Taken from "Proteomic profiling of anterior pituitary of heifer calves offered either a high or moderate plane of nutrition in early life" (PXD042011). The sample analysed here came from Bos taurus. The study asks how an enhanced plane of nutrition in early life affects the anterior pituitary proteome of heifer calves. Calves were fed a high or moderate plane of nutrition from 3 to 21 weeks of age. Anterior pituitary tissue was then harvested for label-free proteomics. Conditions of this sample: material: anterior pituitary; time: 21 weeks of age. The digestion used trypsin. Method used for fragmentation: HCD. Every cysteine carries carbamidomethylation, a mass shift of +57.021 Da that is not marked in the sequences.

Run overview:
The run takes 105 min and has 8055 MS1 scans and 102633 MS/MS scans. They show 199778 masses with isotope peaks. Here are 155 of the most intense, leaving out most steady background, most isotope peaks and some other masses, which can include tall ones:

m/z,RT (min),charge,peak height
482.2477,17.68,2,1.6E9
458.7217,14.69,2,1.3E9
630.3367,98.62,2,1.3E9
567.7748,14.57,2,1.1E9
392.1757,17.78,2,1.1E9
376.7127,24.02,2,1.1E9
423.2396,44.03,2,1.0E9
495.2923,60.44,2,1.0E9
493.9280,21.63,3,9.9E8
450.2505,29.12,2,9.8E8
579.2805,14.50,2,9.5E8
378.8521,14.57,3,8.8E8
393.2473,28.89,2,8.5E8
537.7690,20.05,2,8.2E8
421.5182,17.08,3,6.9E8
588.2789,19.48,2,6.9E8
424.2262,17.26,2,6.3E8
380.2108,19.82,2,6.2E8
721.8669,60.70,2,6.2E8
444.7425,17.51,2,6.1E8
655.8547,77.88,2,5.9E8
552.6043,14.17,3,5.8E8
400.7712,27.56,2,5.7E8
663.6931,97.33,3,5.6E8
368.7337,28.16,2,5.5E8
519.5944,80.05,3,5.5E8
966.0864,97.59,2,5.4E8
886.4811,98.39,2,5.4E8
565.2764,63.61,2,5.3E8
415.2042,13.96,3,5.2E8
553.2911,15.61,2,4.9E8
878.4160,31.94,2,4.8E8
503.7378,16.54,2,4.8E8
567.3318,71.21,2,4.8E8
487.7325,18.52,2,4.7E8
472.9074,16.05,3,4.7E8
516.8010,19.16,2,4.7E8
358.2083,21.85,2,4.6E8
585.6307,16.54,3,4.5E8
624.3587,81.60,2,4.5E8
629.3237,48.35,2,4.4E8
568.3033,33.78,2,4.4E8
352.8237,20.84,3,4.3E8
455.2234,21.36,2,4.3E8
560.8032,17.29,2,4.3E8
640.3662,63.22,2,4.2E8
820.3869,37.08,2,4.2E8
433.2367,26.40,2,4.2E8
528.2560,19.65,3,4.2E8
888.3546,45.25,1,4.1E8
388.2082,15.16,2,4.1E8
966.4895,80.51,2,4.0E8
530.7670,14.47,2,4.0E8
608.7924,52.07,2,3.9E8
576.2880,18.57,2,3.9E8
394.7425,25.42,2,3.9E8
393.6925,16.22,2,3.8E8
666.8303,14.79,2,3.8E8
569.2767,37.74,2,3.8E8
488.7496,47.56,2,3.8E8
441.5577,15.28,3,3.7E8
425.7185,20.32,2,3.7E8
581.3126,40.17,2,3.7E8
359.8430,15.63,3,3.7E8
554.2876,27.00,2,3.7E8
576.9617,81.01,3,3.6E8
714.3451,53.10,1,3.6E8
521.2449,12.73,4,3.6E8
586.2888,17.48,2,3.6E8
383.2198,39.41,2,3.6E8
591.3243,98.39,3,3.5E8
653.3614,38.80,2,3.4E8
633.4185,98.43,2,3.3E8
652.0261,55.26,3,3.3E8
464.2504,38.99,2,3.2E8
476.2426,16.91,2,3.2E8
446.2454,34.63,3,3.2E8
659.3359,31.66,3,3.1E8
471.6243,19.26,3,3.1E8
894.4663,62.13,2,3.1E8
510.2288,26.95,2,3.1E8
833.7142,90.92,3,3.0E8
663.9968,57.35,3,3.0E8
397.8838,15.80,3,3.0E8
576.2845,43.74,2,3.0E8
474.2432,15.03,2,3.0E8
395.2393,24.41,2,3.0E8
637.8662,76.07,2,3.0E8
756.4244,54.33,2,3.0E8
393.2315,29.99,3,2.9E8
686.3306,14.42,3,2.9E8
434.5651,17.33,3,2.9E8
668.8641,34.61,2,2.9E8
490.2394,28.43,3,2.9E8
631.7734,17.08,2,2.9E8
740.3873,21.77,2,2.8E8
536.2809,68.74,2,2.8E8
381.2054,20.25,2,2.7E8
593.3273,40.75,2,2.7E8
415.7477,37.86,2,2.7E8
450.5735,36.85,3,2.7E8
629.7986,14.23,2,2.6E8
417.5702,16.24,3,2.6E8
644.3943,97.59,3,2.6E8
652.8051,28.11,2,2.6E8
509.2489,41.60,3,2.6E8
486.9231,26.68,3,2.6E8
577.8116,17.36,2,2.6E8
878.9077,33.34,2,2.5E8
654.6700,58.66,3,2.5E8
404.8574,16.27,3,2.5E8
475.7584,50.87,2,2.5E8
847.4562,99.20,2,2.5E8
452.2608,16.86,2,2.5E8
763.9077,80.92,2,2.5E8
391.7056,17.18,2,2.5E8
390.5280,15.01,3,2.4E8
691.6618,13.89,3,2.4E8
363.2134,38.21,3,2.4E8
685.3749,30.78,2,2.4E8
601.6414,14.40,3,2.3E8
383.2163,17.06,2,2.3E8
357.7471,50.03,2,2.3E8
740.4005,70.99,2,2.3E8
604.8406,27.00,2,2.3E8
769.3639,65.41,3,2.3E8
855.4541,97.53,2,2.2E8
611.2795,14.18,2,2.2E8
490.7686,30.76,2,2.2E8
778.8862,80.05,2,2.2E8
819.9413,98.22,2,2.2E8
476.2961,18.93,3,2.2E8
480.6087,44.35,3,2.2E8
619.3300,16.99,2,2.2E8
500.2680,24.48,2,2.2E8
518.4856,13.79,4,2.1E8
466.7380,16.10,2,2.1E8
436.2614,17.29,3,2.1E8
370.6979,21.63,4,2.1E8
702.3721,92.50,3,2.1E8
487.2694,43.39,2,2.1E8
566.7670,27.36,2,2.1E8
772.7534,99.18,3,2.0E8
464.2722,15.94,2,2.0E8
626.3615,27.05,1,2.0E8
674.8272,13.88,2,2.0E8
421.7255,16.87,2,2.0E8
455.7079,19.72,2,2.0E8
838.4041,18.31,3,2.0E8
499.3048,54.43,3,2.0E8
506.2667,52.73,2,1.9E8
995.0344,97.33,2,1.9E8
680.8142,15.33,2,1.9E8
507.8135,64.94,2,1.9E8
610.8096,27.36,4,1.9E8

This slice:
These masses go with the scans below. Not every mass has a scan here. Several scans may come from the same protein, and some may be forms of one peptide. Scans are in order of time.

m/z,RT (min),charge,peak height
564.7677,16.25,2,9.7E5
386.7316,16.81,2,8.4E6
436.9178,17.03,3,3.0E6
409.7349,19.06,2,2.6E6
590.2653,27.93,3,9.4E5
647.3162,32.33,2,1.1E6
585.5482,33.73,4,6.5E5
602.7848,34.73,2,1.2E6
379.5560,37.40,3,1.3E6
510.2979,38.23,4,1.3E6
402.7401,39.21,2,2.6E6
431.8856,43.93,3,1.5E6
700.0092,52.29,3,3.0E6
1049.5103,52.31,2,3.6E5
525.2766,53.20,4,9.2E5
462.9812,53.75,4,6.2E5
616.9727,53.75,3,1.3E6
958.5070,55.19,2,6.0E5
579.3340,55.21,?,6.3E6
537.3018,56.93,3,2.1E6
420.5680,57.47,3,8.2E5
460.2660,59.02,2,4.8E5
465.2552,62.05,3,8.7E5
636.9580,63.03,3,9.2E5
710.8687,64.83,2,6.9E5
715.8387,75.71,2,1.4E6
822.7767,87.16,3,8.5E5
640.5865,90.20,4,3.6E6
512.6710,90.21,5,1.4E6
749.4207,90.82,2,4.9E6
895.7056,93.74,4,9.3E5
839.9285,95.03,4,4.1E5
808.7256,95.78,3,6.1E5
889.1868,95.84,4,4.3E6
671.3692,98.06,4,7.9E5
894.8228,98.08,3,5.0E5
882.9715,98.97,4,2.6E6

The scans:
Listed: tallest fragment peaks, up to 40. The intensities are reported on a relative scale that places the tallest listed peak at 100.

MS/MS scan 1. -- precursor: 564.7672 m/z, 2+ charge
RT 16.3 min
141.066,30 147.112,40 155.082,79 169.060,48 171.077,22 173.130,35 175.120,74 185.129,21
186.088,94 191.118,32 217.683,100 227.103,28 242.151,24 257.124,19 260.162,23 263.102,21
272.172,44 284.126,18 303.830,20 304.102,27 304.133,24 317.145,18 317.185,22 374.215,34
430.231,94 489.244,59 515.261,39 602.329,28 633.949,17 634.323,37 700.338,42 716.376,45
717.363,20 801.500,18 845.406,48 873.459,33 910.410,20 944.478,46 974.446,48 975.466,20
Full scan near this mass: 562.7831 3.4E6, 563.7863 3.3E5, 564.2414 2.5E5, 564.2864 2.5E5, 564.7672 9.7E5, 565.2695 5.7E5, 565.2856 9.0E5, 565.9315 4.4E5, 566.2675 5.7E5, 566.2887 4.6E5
Peptide call: GPEENLDQAR [0.99]
Protein: Alpha-adducin (ADD1, A0A3Q1MTX3)
Interpreted peaks: {"b2": 155.082, "y1": 175.120, "y4": 489.244, "y7": 845.406, "y8": 974.446, "y6": 716.376, "y3": 374.215, "y5": 602.329, "b3": 284.126}

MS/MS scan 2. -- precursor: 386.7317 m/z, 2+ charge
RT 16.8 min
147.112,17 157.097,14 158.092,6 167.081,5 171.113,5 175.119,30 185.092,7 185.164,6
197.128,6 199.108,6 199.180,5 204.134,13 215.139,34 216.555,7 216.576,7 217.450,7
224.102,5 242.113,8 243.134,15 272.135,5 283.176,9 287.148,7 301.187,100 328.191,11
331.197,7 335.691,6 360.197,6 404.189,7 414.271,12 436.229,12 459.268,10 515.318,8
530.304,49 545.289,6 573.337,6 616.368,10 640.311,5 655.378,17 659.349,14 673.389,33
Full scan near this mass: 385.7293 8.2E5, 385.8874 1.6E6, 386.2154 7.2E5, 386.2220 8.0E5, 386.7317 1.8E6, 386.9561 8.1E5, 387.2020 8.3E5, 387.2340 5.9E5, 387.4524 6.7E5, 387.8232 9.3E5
Peptide call: VGTTLPGK [0.99]
Protein: 1,4-alpha-glucan-branching enzyme (GBE1, A0A3Q1MPG8)
Interpreted peaks: {"y3": 301.187, "internal TL": 215.139, "y7": 673.389, "y1": 147.112, "y7-H2O": 655.378, "b2": 157.097, "y2": 204.134, "y4": 414.271, "y7-H2O++": 328.191, "y6": 616.368, "y3-H2O": 283.176, "y5": 515.318, "internal TL-H2O": 197.128}

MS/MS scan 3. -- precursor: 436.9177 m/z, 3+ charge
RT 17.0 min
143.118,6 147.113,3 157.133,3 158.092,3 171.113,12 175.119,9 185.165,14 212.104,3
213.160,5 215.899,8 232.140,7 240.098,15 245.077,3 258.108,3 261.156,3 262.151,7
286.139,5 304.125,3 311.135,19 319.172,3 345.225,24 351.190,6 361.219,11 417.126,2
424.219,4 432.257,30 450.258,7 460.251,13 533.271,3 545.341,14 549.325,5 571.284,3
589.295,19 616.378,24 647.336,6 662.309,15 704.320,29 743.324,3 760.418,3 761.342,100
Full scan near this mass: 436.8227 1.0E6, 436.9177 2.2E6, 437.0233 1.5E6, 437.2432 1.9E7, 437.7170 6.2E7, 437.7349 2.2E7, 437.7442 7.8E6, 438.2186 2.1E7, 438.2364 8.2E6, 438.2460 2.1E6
Peptide call: GRHVVLGSIENK [0.90]
Protein: N-alpha-acetyltransferase 10 (NAA10, Q2KI14)
Interpreted peaks: {"b4": 450.258, "b3": 351.190, "y6": 647.336, "b5": 549.325, "y1": 147.113, "y7": 760.418, "y2": 261.156}
Apparently also in the isolation window: IGDEDIGR/2 at m/z 437.72, with b2 171.113, y1 175.119, y2 232.140, b3 286.139, y3 345.225, y4 460.251, y5 589.295, y6 704.320, y7 761.342

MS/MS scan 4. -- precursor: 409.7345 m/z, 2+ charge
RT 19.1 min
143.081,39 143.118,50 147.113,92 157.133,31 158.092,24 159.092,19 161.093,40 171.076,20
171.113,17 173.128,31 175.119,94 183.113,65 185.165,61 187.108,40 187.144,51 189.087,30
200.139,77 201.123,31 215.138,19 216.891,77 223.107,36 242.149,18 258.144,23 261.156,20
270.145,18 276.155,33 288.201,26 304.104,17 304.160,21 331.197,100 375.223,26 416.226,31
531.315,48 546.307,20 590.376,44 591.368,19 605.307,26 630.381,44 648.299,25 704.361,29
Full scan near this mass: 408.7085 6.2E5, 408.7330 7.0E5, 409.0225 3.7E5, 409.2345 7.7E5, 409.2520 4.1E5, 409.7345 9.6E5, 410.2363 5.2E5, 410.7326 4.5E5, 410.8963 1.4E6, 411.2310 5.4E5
Peptide call: STVSLPSK [0.95]
Protein: Heme A synthase COX15 (COX15, Q08DG6)
Interpreted peaks: {"y3": 331.197, "y1": 147.113, "y5": 531.315, "y6": 630.381, "a2": 161.093, "b2": 189.087, "b2-H2O": 171.076, "b3-H2O": 270.145}

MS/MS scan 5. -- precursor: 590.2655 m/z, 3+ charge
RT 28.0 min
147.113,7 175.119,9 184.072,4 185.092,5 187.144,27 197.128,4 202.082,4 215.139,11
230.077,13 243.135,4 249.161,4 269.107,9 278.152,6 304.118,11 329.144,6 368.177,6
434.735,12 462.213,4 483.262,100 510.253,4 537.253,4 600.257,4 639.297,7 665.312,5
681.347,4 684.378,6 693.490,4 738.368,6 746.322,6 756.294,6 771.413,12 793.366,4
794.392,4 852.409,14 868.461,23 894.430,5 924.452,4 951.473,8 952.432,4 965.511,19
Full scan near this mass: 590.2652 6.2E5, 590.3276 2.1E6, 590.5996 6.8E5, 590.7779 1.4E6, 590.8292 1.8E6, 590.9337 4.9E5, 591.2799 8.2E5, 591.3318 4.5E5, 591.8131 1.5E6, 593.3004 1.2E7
Peptide call: MHVSYQETQQMQMK [0.90]
Protein: Kinectin 1 (KTN1, A0AAA9SFW6)
Interpreted peaks: {"b2": 269.107, "y1": 147.113, "y2": 278.152, "b3": 368.177, "b6": 746.322, "y5": 665.312, "y7": 894.430, "b5-H2O": 600.257, "y4": 537.253, "y6": 793.366}
Apparently also in the isolation window: TLPPSGPQNLR/2 at m/z 590.33, with y1 175.119, b2 215.139, y6 684.378, y7 771.413, y8 868.461, y9 965.511

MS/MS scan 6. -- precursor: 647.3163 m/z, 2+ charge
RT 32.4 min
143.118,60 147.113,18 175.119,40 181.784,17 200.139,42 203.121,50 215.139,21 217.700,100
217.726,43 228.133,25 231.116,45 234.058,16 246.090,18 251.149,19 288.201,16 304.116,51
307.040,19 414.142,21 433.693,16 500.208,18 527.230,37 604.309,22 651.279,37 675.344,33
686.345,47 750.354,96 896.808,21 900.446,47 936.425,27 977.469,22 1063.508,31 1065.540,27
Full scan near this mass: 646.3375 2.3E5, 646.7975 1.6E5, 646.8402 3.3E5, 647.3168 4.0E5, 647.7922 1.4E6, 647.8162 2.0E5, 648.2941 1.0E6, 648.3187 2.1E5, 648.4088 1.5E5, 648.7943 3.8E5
Peptide call: MVYPQADSNLR [0.99]
Protein: Nuclear pore complex protein Nup133 (NUP133, F1MM55)
Interpreted peaks: {"a2": 203.121, "y8": 900.446, "b2": 231.116, "y1": 175.119, "y6": 675.344, "y9": 1063.508, "y5": 604.309, "y2": 288.201}

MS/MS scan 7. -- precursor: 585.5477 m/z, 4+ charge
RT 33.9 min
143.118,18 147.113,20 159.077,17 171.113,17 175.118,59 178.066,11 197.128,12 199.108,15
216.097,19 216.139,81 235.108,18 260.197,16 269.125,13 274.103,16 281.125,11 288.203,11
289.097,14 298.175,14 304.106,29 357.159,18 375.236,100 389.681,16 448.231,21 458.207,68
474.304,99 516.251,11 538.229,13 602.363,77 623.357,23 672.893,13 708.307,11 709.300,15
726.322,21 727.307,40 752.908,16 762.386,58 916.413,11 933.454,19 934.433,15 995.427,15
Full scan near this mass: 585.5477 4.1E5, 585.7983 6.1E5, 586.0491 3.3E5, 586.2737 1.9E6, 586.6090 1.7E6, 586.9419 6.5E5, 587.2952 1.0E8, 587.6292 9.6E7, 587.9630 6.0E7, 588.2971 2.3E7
Peptide call: SADFQTNACVTAARPVPQHIR [0.90]
Protein: Arsenite methyltransferase (AS3MT, Q58DQ0)
Interpreted peaks: {"y1": 175.118, "y11++": 623.357, "b2": 159.077, "y13++": 752.908, "b3": 274.103, "y12++": 672.893, "y2": 288.203}

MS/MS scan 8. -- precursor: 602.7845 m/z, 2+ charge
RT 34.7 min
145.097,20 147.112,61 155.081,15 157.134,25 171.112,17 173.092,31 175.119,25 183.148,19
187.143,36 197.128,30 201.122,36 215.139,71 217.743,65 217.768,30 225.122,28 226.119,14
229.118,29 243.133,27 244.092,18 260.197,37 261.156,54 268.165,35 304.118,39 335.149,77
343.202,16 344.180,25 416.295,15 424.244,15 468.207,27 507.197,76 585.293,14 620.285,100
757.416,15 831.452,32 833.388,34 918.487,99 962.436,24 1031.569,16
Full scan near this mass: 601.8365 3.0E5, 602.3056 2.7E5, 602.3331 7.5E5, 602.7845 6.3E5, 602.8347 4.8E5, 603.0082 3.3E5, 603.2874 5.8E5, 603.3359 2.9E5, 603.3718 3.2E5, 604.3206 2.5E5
Peptide call: ELENVIGDCR [0.99]
Protein: Arsenite methyltransferase (AS3MT, Q58DQ0)
Interpreted peaks: {"y5": 620.285, "y2": 335.149, "y4": 507.197, "a2": 215.139, "y7": 833.388, "b2-H2O": 225.122, "b4-H2O": 468.207, "b2": 243.133, "a3": 344.180, "y1": 175.119, "y8": 962.436, "b5": 585.293}

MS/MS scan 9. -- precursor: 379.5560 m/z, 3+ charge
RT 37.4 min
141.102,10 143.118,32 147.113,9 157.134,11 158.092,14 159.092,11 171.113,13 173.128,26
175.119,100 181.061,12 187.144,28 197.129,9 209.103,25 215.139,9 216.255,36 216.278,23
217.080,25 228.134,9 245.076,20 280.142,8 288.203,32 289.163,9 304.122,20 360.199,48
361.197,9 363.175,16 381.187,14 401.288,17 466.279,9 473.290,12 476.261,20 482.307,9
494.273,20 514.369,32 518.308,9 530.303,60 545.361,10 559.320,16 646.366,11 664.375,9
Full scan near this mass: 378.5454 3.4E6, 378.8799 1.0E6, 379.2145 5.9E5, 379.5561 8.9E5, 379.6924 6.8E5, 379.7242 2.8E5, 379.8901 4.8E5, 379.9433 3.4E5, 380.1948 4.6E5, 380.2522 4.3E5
Peptide call: AHATLLGLANR [0.99]
Protein: Nuclear pore complex protein Nup133 (NUP133, F1MM55)
Interpreted peaks: {"y1": 175.119, "y5": 530.303, "y3": 360.199, "internal LG-CO": 143.118, "internal TL-CO": 187.144, "b2": 209.103, "b5-H2O": 476.261, "b5": 494.273, "b4-H2O": 363.175, "y1-NH3": 158.092, "b4": 381.187, "internal LG": 171.113, "y4": 473.290, "b7-H2O": 646.366, "b7": 664.375, "internal TL-H2O": 197.129, "y2": 289.163, "a5": 466.279, "internal TL": 215.139, "b3": 280.142}

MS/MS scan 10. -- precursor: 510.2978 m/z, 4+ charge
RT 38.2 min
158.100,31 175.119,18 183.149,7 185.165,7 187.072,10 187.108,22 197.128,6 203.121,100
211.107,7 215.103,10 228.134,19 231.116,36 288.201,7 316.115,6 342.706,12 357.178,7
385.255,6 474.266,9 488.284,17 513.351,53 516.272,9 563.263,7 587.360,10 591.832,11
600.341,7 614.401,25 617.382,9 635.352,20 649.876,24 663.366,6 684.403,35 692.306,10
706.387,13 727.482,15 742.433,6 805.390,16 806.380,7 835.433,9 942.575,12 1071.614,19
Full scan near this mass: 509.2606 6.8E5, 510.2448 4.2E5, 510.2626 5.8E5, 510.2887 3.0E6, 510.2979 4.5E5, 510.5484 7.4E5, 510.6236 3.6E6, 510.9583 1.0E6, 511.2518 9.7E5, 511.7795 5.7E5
Peptide call: IHQHILPQGQGVLSGIGRK [0.90]
Protein: Nuclear pore complex protein Nup133 (NUP133, F1MM55)
Interpreted peaks: {"y11": 1071.614, "y12-NH3++": 591.832, "y6": 617.382, "b4": 516.272, "y12++": 600.341, "b6": 742.433}

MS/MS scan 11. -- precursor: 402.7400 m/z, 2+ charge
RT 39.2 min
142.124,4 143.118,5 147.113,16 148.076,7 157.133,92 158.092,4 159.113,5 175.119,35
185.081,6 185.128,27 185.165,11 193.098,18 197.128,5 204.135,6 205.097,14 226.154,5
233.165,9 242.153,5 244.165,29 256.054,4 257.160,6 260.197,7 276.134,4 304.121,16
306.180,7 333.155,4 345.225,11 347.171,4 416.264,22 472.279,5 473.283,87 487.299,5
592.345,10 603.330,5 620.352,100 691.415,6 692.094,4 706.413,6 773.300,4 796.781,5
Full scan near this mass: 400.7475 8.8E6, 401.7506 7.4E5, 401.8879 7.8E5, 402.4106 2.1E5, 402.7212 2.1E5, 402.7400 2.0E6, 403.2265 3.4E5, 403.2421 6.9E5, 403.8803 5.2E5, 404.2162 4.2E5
Peptide call: ALFGAAVR [0.99]
Protein: Pre-rRNA-processing protein TSR2 homolog (TSR2, Q3T090)
Interpreted peaks: {"y6": 620.352, "a2": 157.133, "y5": 473.283, "y1": 175.119, "b2": 185.128, "y4": 416.264, "internal FG": 205.097, "y3": 345.225, "y2-NH3": 257.160, "y6-NH3": 603.330, "y1-NH3": 158.092, "internal FGAA": 347.171, "internal FGA": 276.134}

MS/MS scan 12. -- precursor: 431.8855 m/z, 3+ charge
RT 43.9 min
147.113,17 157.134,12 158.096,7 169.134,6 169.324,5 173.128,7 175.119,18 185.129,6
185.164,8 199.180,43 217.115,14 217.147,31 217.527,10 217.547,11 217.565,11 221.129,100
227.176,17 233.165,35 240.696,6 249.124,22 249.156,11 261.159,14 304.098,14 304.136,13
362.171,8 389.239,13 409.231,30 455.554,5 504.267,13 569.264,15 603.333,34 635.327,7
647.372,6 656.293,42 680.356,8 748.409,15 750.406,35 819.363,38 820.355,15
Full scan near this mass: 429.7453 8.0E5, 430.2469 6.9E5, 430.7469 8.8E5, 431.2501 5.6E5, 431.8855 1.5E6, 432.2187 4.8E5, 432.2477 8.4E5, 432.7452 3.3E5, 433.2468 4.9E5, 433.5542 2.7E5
Peptide call: TFLLYSCPHR [0.99]
Protein: IgG receptor FcRn large subunit p51 (FCGRT, F6R592)
Interpreted peaks: {"a2": 221.129, "y5": 656.293, "y6": 819.363, "y3": 409.231, "b2": 249.124, "y1": 175.119, "y4": 569.264}

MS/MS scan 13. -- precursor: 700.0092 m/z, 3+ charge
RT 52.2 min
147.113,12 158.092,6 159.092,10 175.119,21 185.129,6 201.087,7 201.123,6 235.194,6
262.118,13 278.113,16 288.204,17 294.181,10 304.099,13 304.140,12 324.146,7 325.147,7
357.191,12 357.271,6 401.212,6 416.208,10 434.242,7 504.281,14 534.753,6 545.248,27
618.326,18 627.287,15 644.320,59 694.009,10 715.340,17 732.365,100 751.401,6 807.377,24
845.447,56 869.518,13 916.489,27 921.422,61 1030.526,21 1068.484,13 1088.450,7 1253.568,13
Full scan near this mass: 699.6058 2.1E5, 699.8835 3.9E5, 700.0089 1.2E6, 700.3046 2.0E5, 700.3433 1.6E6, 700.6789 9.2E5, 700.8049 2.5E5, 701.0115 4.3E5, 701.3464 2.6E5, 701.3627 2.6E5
Peptide call: RMQEVYNFNAINNSEIR [0.99]
Protein: Leukotriene A-4 hydrolase (LTA4H, Q3SZH7)
Interpreted peaks: {"y6": 732.365, "b7": 921.422, "b5": 644.320, "y7": 845.447, "y8": 916.489, "b4": 545.248, "b6": 807.377, "y1": 175.119, "y9": 1030.526, "y5": 618.326, "y2": 288.204, "y6-NH3": 715.340, "internal YN": 278.113, "b10++": 627.287, "y4": 504.281, "internal NF": 262.118, "b10": 1253.568, "b8": 1068.484, "parent-H2O+++": 694.009, "b3": 416.208, "b8++": 534.753, "y1-NH3": 158.092, "internal AI": 185.129}

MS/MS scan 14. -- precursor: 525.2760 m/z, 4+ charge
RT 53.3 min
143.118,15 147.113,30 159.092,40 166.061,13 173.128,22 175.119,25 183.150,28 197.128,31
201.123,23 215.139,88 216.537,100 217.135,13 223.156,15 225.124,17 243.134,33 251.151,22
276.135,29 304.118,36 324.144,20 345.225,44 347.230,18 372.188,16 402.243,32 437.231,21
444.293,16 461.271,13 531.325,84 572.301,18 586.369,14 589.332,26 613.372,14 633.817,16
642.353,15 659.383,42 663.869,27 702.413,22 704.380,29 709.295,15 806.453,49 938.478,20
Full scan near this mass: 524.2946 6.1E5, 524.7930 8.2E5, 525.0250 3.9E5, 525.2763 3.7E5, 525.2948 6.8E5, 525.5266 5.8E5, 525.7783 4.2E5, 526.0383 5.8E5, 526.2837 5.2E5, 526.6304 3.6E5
Peptide call: FRHFHALGGWGELQNSIK isolated at M+1 [0.90]
Protein: Leukotriene A-4 hydrolase (LTA4H, Q3SZH7)
Interpreted peaks: {"immonium W": 159.092, "y1": 147.113, "y5": 589.332, "y6": 702.413, "y3": 347.230, "y5-NH3": 572.301, "b11++": 633.817, "y4": 461.271}

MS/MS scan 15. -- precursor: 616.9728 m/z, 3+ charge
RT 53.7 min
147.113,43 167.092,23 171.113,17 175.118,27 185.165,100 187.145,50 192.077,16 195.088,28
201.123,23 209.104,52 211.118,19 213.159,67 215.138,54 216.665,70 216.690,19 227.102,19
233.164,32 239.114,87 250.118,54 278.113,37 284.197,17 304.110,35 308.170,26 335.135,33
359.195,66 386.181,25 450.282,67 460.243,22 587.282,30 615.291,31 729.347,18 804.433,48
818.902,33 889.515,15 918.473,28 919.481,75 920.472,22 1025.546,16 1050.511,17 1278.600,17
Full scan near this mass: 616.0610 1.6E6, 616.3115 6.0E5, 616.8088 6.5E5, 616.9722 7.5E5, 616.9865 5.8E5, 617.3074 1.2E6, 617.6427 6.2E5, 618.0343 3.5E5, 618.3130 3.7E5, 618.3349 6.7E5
Peptide call: THFAASVTDPERFWGK [0.90]
Protein: Acyl-CoA synthetase short-chain family member 3, mitochondrial (ACSS3, A7MB45)
Interpreted peaks: {"b2": 239.114, "y7": 919.481, "internal ASVT": 359.195, "y1": 147.113, "b6": 615.291, "b3": 386.181, "y7++": 460.243, "a2": 211.118}

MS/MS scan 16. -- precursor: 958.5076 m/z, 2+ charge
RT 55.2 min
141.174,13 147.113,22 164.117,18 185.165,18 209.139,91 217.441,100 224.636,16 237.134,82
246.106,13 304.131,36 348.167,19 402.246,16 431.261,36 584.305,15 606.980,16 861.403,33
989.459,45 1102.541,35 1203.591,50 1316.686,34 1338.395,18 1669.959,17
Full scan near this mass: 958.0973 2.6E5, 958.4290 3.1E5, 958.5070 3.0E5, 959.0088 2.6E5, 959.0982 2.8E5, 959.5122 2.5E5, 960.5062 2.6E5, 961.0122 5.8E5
Peptide call: VLSGTAALTIQSQEDNLR [0.90]
Protein: Leukotriene A-4 hydrolase (LTA4H, Q3SZH7)
Interpreted peaks: {"y10": 1203.591, "y8": 989.459, "y9": 1102.541, "y11": 1316.686, "y7": 861.403, "a2": 185.165, "y3": 402.246, "internal SGT": 246.106}

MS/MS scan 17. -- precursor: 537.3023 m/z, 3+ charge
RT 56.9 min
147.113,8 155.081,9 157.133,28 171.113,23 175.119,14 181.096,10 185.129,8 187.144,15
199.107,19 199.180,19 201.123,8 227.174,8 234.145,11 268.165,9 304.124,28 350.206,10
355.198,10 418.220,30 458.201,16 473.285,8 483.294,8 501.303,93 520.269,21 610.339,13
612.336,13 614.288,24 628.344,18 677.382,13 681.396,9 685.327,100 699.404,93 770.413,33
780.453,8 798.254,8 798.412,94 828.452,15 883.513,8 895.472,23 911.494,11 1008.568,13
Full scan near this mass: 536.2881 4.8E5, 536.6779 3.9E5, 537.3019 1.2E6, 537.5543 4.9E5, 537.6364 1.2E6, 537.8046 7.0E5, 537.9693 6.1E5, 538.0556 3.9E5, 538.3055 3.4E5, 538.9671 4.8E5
Peptide call: RGEDVGALLPTPGLSK [0.99]
Protein: IgG receptor FcRn large subunit p51 (FCGRT, F6R592)
Interpreted peaks: {"b7": 685.327, "b8": 798.412, "y5": 501.303, "y7": 699.404, "a8": 770.413, "internal AL-CO": 157.133, "b6": 614.288, "internal GL": 171.113, "internal PT": 199.107, "internal LL-CO": 199.180, "b4": 458.201, "b9": 911.494, "y2": 234.145, "internal PGLS": 355.198, "y7++": 350.206, "internal PT-H2O": 181.096, "y7-H2O": 681.396, "internal PG": 155.081, "internal PGL": 268.165, "internal LL": 227.174, "internal LS": 201.123, "y1": 147.113, "internal AL": 185.129, "y5-H2O": 483.294}

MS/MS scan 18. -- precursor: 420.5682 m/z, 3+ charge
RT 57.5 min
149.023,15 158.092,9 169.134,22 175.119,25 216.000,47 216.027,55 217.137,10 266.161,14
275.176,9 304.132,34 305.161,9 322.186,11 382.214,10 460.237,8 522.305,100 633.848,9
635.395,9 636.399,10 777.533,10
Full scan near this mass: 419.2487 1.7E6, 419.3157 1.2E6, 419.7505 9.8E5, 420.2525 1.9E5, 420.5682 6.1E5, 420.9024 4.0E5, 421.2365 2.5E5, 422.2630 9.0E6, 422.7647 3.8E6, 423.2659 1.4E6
Peptide call: HKPDFISLFR [0.99]
Protein: Nucleoporin 205 (NUP205, A0A3Q1N4S4)
Interpreted peaks: {"y4": 522.305, "y1": 175.119, "b2": 266.161, "y2": 322.186, "y5": 635.395, "y1-NH3": 158.092, "y2-NH3": 305.161, "b4-H2O": 460.237}

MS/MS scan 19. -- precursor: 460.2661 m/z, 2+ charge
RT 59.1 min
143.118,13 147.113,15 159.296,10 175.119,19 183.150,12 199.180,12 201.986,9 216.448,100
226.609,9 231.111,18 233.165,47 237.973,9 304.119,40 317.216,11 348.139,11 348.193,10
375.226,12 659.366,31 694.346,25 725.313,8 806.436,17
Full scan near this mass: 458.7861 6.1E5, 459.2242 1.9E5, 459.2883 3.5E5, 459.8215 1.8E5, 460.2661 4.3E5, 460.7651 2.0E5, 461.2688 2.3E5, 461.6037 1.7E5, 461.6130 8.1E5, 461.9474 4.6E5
Peptide call: LFGNILDK [0.80]
Protein: Eukaryotic translation initiation factor 3 subunit G (EIF3G, F2Z4J5), if the peptide is right
Interpreted peaks: {"a2": 233.165, "y6": 659.366, "y7": 806.436, "y1": 147.113, "y3": 375.226}

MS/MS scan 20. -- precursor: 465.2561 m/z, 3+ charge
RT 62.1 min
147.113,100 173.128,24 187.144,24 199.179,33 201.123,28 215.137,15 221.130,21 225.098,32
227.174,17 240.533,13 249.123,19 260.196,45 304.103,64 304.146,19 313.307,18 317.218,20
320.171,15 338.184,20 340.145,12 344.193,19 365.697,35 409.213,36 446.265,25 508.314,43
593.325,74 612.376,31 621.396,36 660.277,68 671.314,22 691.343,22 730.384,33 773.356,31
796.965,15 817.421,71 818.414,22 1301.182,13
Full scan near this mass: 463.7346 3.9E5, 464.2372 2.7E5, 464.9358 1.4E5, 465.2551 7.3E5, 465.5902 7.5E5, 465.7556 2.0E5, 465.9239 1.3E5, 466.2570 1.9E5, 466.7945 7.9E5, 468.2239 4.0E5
Peptide call: MNREEILTFIK [0.99]
Protein: Geranylgeranyl transferase type-2 subunit beta (RABGGTB, Q5E9B3)
Interpreted peaks: {"y1": 147.113, "b5": 660.277, "y2": 260.196, "y4": 508.314, "y5": 621.396, "b6": 773.356}

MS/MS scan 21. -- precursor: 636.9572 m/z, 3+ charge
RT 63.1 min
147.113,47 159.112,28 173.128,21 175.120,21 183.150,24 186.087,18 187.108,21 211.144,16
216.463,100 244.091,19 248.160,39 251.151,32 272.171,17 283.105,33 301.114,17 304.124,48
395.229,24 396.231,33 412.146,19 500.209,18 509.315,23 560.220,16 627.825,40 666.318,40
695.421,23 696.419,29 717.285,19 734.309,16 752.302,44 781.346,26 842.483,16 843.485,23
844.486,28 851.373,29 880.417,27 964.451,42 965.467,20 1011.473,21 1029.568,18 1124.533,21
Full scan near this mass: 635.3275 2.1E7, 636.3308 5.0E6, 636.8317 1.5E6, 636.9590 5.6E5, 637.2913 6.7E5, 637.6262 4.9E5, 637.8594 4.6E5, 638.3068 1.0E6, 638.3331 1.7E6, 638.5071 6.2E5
Peptide call: VSDNMTHLMVDFSQER [0.90]
Protein: Fibronectin type III and SPRY domain containing 1 like (FSD1L, A0AAA9SRD6)
Interpreted peaks: {"y5": 666.318, "a2": 159.112, "y7": 880.417, "y6": 781.346, "y8": 1011.473, "b2": 187.108, "y1": 175.120, "y9": 1124.533}

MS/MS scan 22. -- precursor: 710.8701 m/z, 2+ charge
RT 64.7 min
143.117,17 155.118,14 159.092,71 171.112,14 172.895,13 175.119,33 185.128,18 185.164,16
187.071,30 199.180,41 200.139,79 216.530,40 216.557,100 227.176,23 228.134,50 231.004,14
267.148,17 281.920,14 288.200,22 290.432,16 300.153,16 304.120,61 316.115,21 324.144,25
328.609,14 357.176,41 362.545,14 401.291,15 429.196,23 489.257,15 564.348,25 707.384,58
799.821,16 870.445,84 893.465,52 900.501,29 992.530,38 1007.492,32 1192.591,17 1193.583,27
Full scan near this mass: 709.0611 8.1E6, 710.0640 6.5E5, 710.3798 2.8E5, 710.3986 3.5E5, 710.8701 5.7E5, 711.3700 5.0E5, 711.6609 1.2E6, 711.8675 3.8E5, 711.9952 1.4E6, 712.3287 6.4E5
Peptide call: LGEEVDDVYLIR [0.99]
Protein: G-rich sequence factor 1 (GRSF1, A0AAF6DM24)
Interpreted peaks: {"y7": 893.465, "y8": 992.530, "y1": 175.119, "y4": 564.348, "b4": 429.196, "y2": 288.200, "a2": 143.117, "b3": 300.153, "y3": 401.291, "b2": 171.112}

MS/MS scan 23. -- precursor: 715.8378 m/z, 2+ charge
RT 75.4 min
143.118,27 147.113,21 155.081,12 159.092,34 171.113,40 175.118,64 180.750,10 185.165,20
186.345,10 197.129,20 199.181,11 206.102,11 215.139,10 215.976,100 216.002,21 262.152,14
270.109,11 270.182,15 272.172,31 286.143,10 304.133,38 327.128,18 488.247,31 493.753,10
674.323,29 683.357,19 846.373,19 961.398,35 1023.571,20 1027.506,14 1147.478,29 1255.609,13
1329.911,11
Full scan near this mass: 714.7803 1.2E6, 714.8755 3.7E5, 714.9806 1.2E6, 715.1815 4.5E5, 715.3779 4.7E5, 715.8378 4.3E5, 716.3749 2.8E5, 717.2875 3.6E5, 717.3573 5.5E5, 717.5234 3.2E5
Peptide call: LGIWDGDWPESR [0.99]
Protein: IgG receptor FcRn large subunit p51 (FCGRT, F6R592)
Interpreted peaks: {"y1": 175.118, "b2": 171.113, "y8": 961.398, "immonium W": 159.092, "y4": 488.247, "y5": 674.323, "y9": 1147.478, "a2": 143.118, "y7": 846.373, "y2": 262.152}

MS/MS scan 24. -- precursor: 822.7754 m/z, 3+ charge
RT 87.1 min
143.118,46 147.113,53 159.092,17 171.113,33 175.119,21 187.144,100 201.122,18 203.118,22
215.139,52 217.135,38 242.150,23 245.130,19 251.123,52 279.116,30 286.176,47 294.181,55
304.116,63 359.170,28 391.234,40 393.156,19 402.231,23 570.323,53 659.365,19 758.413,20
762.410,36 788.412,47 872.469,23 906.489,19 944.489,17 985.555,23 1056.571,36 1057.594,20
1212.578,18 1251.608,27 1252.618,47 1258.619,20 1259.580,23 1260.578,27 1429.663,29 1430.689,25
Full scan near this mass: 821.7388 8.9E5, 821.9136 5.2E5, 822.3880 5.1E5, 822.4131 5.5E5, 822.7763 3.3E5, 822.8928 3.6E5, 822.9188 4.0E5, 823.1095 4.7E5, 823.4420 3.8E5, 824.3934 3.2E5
Peptide call: GLVENAAHLGYSVVAINHVVEFK [0.90]
Protein: Ribonuclease P protein subunit p30 (RPP30, Q3SZ21)
Interpreted peaks: {"y2": 294.181, "y1": 147.113, "internal SVV": 286.176, "a2": 143.118, "y9": 1056.571, "b2": 171.113, "y7": 872.469, "y8": 985.555, "y6": 758.413, "y16++": 906.489, "b12": 1212.578, "b10-H2O": 944.489}

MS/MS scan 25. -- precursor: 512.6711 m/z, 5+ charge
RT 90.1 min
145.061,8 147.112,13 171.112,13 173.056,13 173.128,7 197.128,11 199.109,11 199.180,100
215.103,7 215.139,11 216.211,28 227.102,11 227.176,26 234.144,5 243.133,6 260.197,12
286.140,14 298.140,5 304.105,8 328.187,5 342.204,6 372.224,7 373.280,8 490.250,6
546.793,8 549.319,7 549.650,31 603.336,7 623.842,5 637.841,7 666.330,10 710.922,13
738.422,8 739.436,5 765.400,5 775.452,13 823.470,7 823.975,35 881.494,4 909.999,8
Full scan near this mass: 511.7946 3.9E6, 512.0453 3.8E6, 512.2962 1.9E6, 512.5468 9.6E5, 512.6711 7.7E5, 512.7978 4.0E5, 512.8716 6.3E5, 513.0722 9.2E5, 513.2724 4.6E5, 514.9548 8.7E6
Peptide call: ELVDTAHSMGITVLLDVVHSHASK [0.90]
Protein: 1,4-alpha-glucan-branching enzyme (GBE1, A0A3Q1MPG8)
Interpreted peaks: {"y1": 147.112, "a2": 215.139, "y6": 666.330, "y10++": 546.793, "y11++": 603.336, "y9++": 490.250, "b2": 243.133, "b3": 342.204, "y2": 234.144, "y7": 765.400}

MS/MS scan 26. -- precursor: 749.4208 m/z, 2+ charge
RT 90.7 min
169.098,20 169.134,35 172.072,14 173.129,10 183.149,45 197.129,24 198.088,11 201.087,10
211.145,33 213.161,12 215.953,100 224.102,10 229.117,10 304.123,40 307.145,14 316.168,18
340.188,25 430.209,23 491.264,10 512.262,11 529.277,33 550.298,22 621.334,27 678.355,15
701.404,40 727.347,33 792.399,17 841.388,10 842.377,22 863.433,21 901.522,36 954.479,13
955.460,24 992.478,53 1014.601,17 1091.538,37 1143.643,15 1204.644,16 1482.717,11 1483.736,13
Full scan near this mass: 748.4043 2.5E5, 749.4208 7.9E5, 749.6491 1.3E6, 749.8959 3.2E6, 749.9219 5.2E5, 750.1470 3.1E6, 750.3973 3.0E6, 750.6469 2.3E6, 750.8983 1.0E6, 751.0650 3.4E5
Peptide call: GSPIEISLPIALCK [0.90]
Protein: Leukotriene A-4 hydrolase (LTA4H, Q3SZH7)
Interpreted peaks: {"y6": 701.404, "y8": 901.522, "y9": 1014.601, "y10": 1143.643, "y2": 307.145, "y4": 491.264, "b3-H2O": 224.102}
Apparently also in the isolation window: HIADLAGNAEVILPVPAFNVINGGSHAGNK/4 at m/z 749.65, with b5 550.298, b6 621.334, b7 678.355, y8 727.347, b8 792.399, y9 841.388, b9 863.433, y10 954.479, b10 992.478

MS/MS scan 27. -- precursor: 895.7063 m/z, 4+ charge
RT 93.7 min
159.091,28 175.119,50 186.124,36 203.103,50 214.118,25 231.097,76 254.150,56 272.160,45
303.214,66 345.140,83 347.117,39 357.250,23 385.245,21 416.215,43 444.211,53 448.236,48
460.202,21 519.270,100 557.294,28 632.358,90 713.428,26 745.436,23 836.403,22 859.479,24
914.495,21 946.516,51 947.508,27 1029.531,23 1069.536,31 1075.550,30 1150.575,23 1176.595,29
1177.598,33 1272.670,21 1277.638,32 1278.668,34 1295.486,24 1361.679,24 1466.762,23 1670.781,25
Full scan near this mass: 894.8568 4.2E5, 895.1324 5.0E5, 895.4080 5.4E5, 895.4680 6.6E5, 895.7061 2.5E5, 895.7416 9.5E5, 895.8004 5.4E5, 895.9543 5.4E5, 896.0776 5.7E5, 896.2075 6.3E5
Peptide call: TENVLVDEPLIHATTYIPLMDNADSNPVVDKR [0.90]
Protein: Kinectin 1 (KTN1, A0AAA9SFW6)
Interpreted peaks: {"b3": 345.140, "b2": 231.097, "y2": 303.214, "b4": 444.211, "y1": 175.119, "a2": 203.103, "a4": 416.215, "b5": 557.294, "y6": 713.428, "y9": 1029.531, "y8": 914.495}

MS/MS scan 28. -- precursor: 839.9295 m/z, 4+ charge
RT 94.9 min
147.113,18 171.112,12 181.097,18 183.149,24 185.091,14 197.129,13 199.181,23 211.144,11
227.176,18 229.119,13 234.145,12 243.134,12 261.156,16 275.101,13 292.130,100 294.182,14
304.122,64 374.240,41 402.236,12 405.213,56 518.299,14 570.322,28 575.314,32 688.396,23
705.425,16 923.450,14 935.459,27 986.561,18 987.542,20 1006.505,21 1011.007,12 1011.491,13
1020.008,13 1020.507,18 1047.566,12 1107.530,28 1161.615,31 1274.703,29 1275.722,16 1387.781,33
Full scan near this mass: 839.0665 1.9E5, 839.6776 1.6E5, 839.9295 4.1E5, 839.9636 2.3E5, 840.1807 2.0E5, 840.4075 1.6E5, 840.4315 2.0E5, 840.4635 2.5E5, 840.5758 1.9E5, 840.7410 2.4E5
Peptide call: VFRVPVLDHWWQTETGSPITASCIGLGNSK isolated at M+1 [0.90]
Protein: Acyl-CoA synthetase short-chain family member 3, mitochondrial (ACSS3, A7MB45)
Interpreted peaks: {"y4": 405.213, "y6": 575.314, "y11": 1107.530, "y9": 935.459, "y7": 688.396, "y10": 1006.505, "y1": 147.113, "b17++ isotope": 1020.507, "y5": 518.299, "b17++": 1020.008, "b17-NH3++": 1011.491, "b17-H2O++": 1011.007, "y2": 234.145}

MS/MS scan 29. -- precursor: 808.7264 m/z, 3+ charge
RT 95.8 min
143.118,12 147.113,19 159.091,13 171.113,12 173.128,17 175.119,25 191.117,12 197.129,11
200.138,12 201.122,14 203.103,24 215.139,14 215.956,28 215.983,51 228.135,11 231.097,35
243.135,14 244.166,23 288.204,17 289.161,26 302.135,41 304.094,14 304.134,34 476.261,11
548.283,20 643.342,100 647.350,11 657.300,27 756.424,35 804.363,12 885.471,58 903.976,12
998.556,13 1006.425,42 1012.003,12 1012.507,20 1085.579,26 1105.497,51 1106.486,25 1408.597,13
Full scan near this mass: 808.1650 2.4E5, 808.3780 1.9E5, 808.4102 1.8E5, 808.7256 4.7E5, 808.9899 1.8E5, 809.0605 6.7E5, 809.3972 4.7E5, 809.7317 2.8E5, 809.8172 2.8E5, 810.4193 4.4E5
Peptide call: HGGELYFSDVYASLELPEEIR [0.99]
Protein: Arsenite methyltransferase (AS3MT, Q58DQ0)
Interpreted peaks: {"y5": 643.342, "y7": 885.471, "b10": 1105.497, "b9": 1006.425, "internal SDV": 302.135, "y6": 756.424, "b6": 657.300, "y9": 1085.579, "y1": 175.119, "y2": 288.204, "internal SL-CO": 173.128, "internal EL-CO": 215.139, "internal SL": 201.122, "internal EL": 243.135, "y8": 998.556, "b7": 804.363}

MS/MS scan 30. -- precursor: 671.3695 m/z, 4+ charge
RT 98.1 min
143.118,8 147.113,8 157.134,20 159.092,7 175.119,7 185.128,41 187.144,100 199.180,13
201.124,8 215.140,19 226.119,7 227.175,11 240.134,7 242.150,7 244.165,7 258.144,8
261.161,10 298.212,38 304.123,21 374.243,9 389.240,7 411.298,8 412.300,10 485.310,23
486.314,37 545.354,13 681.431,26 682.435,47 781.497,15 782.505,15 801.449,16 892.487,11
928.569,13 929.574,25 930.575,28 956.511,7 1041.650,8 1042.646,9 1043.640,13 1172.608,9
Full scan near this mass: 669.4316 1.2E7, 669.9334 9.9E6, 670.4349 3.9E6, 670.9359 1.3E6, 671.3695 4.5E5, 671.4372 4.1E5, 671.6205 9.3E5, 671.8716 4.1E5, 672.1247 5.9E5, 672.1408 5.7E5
Peptide call: TIQDLKQEIEALKEEIGNIQLEK [0.90]
Protein: Kinectin 1 (KTN1, A0AAA9SFW6)
Interpreted peaks: {"a2": 187.144, "b2": 215.140, "y7": 801.449, "y10": 1172.608, "y1": 147.113, "y2-H2O": 258.144, "b8": 956.511, "y3": 389.240}

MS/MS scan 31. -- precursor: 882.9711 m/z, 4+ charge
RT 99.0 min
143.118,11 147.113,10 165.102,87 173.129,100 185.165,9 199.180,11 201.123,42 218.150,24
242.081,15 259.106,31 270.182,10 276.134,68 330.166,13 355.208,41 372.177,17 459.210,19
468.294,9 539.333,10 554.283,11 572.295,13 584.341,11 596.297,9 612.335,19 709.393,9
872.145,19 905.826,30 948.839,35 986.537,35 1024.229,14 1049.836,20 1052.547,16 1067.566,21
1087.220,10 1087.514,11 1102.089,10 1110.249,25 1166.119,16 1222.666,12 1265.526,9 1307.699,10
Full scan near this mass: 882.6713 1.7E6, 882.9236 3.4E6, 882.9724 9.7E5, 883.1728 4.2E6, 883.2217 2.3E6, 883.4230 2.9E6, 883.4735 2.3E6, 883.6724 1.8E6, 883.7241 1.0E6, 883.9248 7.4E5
Peptide call: TVEELLETGLIQVATKEEELNAIRTENSSLAK [0.90]
Protein: Kinectin 1 (KTN1, A0AAA9SFW6)
Interpreted peaks: {"a2": 173.129, "b2": 201.123, "y26+++": 948.839, "y27+++": 986.537, "y25+++": 905.826, "y30+++": 1110.249, "y2": 218.150, "b10-H2O": 1067.566, "b4": 459.210, "y24+++": 872.145, "internal EEL": 372.177, "y19++": 1052.547, "y21++": 1166.119, "y28+++": 1024.229, "b3": 330.166, "b5": 572.295, "y22++": 1222.666, "b5-H2O": 554.283, "y1": 147.113, "y20++": 1102.089, "y24++": 1307.699}

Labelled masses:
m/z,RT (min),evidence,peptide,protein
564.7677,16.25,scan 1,GPEENLDQAR,ADD1
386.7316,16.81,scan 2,VGTTLPGK,GBE1
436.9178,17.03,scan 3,GRHVVLGSIENK,NAA10
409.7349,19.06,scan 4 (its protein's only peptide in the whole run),STVSLPSK,COX15 (rests on one peptide)
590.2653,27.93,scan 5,MHVSYQETQQMQMK,KTN1
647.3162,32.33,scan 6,MVYPQADSNLR,NUP133
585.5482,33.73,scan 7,SADFQTNACVTAARPVPQHIR,AS3MT
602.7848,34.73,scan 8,ELENVIGDCR,AS3MT
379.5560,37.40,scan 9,AHATLLGLANR,NUP133
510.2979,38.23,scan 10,IHQHILPQGQGVLSGIGRK,NUP133
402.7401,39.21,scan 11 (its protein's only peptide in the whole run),ALFGAAVR,TSR2 (rests on one peptide)
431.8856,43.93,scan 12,TFLLYSCPHR,FCGRT
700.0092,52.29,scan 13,RMQEVYNFNAINNSEIR,LTA4H
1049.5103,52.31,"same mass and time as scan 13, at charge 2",RMQEVYNFNAINNSEIR,LTA4H
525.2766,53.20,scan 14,FRHFHALGGWGELQNSIK isolated at M+1,LTA4H
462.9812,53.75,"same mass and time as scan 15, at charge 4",THFAASVTDPERFWGK,ACSS3
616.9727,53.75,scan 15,THFAASVTDPERFWGK,ACSS3
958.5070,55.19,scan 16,VLSGTAALTIQSQEDNLR,LTA4H
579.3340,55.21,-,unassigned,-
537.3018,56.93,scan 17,RGEDVGALLPTPGLSK,FCGRT
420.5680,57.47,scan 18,HKPDFISLFR,NUP205
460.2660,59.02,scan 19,LFGNILDK (uncertain),"EIF3G, if the peptide is right"
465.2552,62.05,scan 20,MNREEILTFIK,RABGGTB
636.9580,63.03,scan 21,VSDNMTHLMVDFSQER,FSD1L
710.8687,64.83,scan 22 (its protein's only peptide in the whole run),LGEEVDDVYLIR,GRSF1 (rests on one peptide)
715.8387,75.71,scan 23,LGIWDGDWPESR,FCGRT
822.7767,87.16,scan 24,GLVENAAHLGYSVVAINHVVEFK,RPP30
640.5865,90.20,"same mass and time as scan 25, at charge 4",ELVDTAHSMGITVLLDVVHSHASK,GBE1
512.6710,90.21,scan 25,ELVDTAHSMGITVLLDVVHSHASK,GBE1
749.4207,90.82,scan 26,GSPIEISLPIALCK,LTA4H
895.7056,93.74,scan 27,TENVLVDEPLIHATTYIPLMDNADSNPVVDKR,KTN1
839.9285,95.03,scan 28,VFRVPVLDHWWQTETGSPITASCIGLGNSK isolated at M+1,ACSS3
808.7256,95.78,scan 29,HGGELYFSDVYASLELPEEIR,AS3MT
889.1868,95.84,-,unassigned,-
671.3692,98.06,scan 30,TIQDLKQEIEALKEEIGNIQLEK,KTN1
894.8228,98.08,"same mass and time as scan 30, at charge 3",TIQDLKQEIEALKEEIGNIQLEK,KTN1
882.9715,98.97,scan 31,TVEELLETGLIQVATKEEELNAIRTENSSLAK,KTN1

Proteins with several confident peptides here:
- Scans 2 and 25: 2 peptides of 1,4-alpha-glucan-branching enzyme (GBE1, A0A3Q1MPG8). These scans cover residues 274-297 and 641-648 of its 705 residues.
- Scans 5, 27, 30 and 31: 4 peptides of Kinectin 1 (KTN1, A0AAA9SFW6). These scans cover residues 218-249, 394-407, 746-777 and 830-852 of its 1357 residues.
- Scans 6, 9 and 10: 3 peptides of Nuclear pore complex protein Nup133 (NUP133, F1MM55). These scans cover residues 240-258, 807-817 and 968-978 of its 1175 residues.
- Scans 7, 8 and 29: 3 peptides of Arsenite methyltransferase (AS3MT, Q58DQ0). These scans cover residues 24-44, 177-197 and 242-251 of its 374 residues.
- Scans 12, 17 and 23: 3 peptides of IgG receptor FcRn large subunit p51 (FCGRT, F6R592). These scans cover residues 157-168, 186-195 and 346-361 of its 365 residues.
- Scans 13, 14, 16 and 26: 4 peptides of Leukotriene A-4 hydrolase (LTA4H, Q3SZH7). These scans cover residues 34-51, 84-97, 338-355 and 520-536 of its 611 residues.
- Scans 15 and 28: 2 peptides of Acyl-CoA synthetase short-chain family member 3, mitochondrial (ACSS3, A7MB45). These scans cover residues 63-78 and 438-467 of its 686 residues.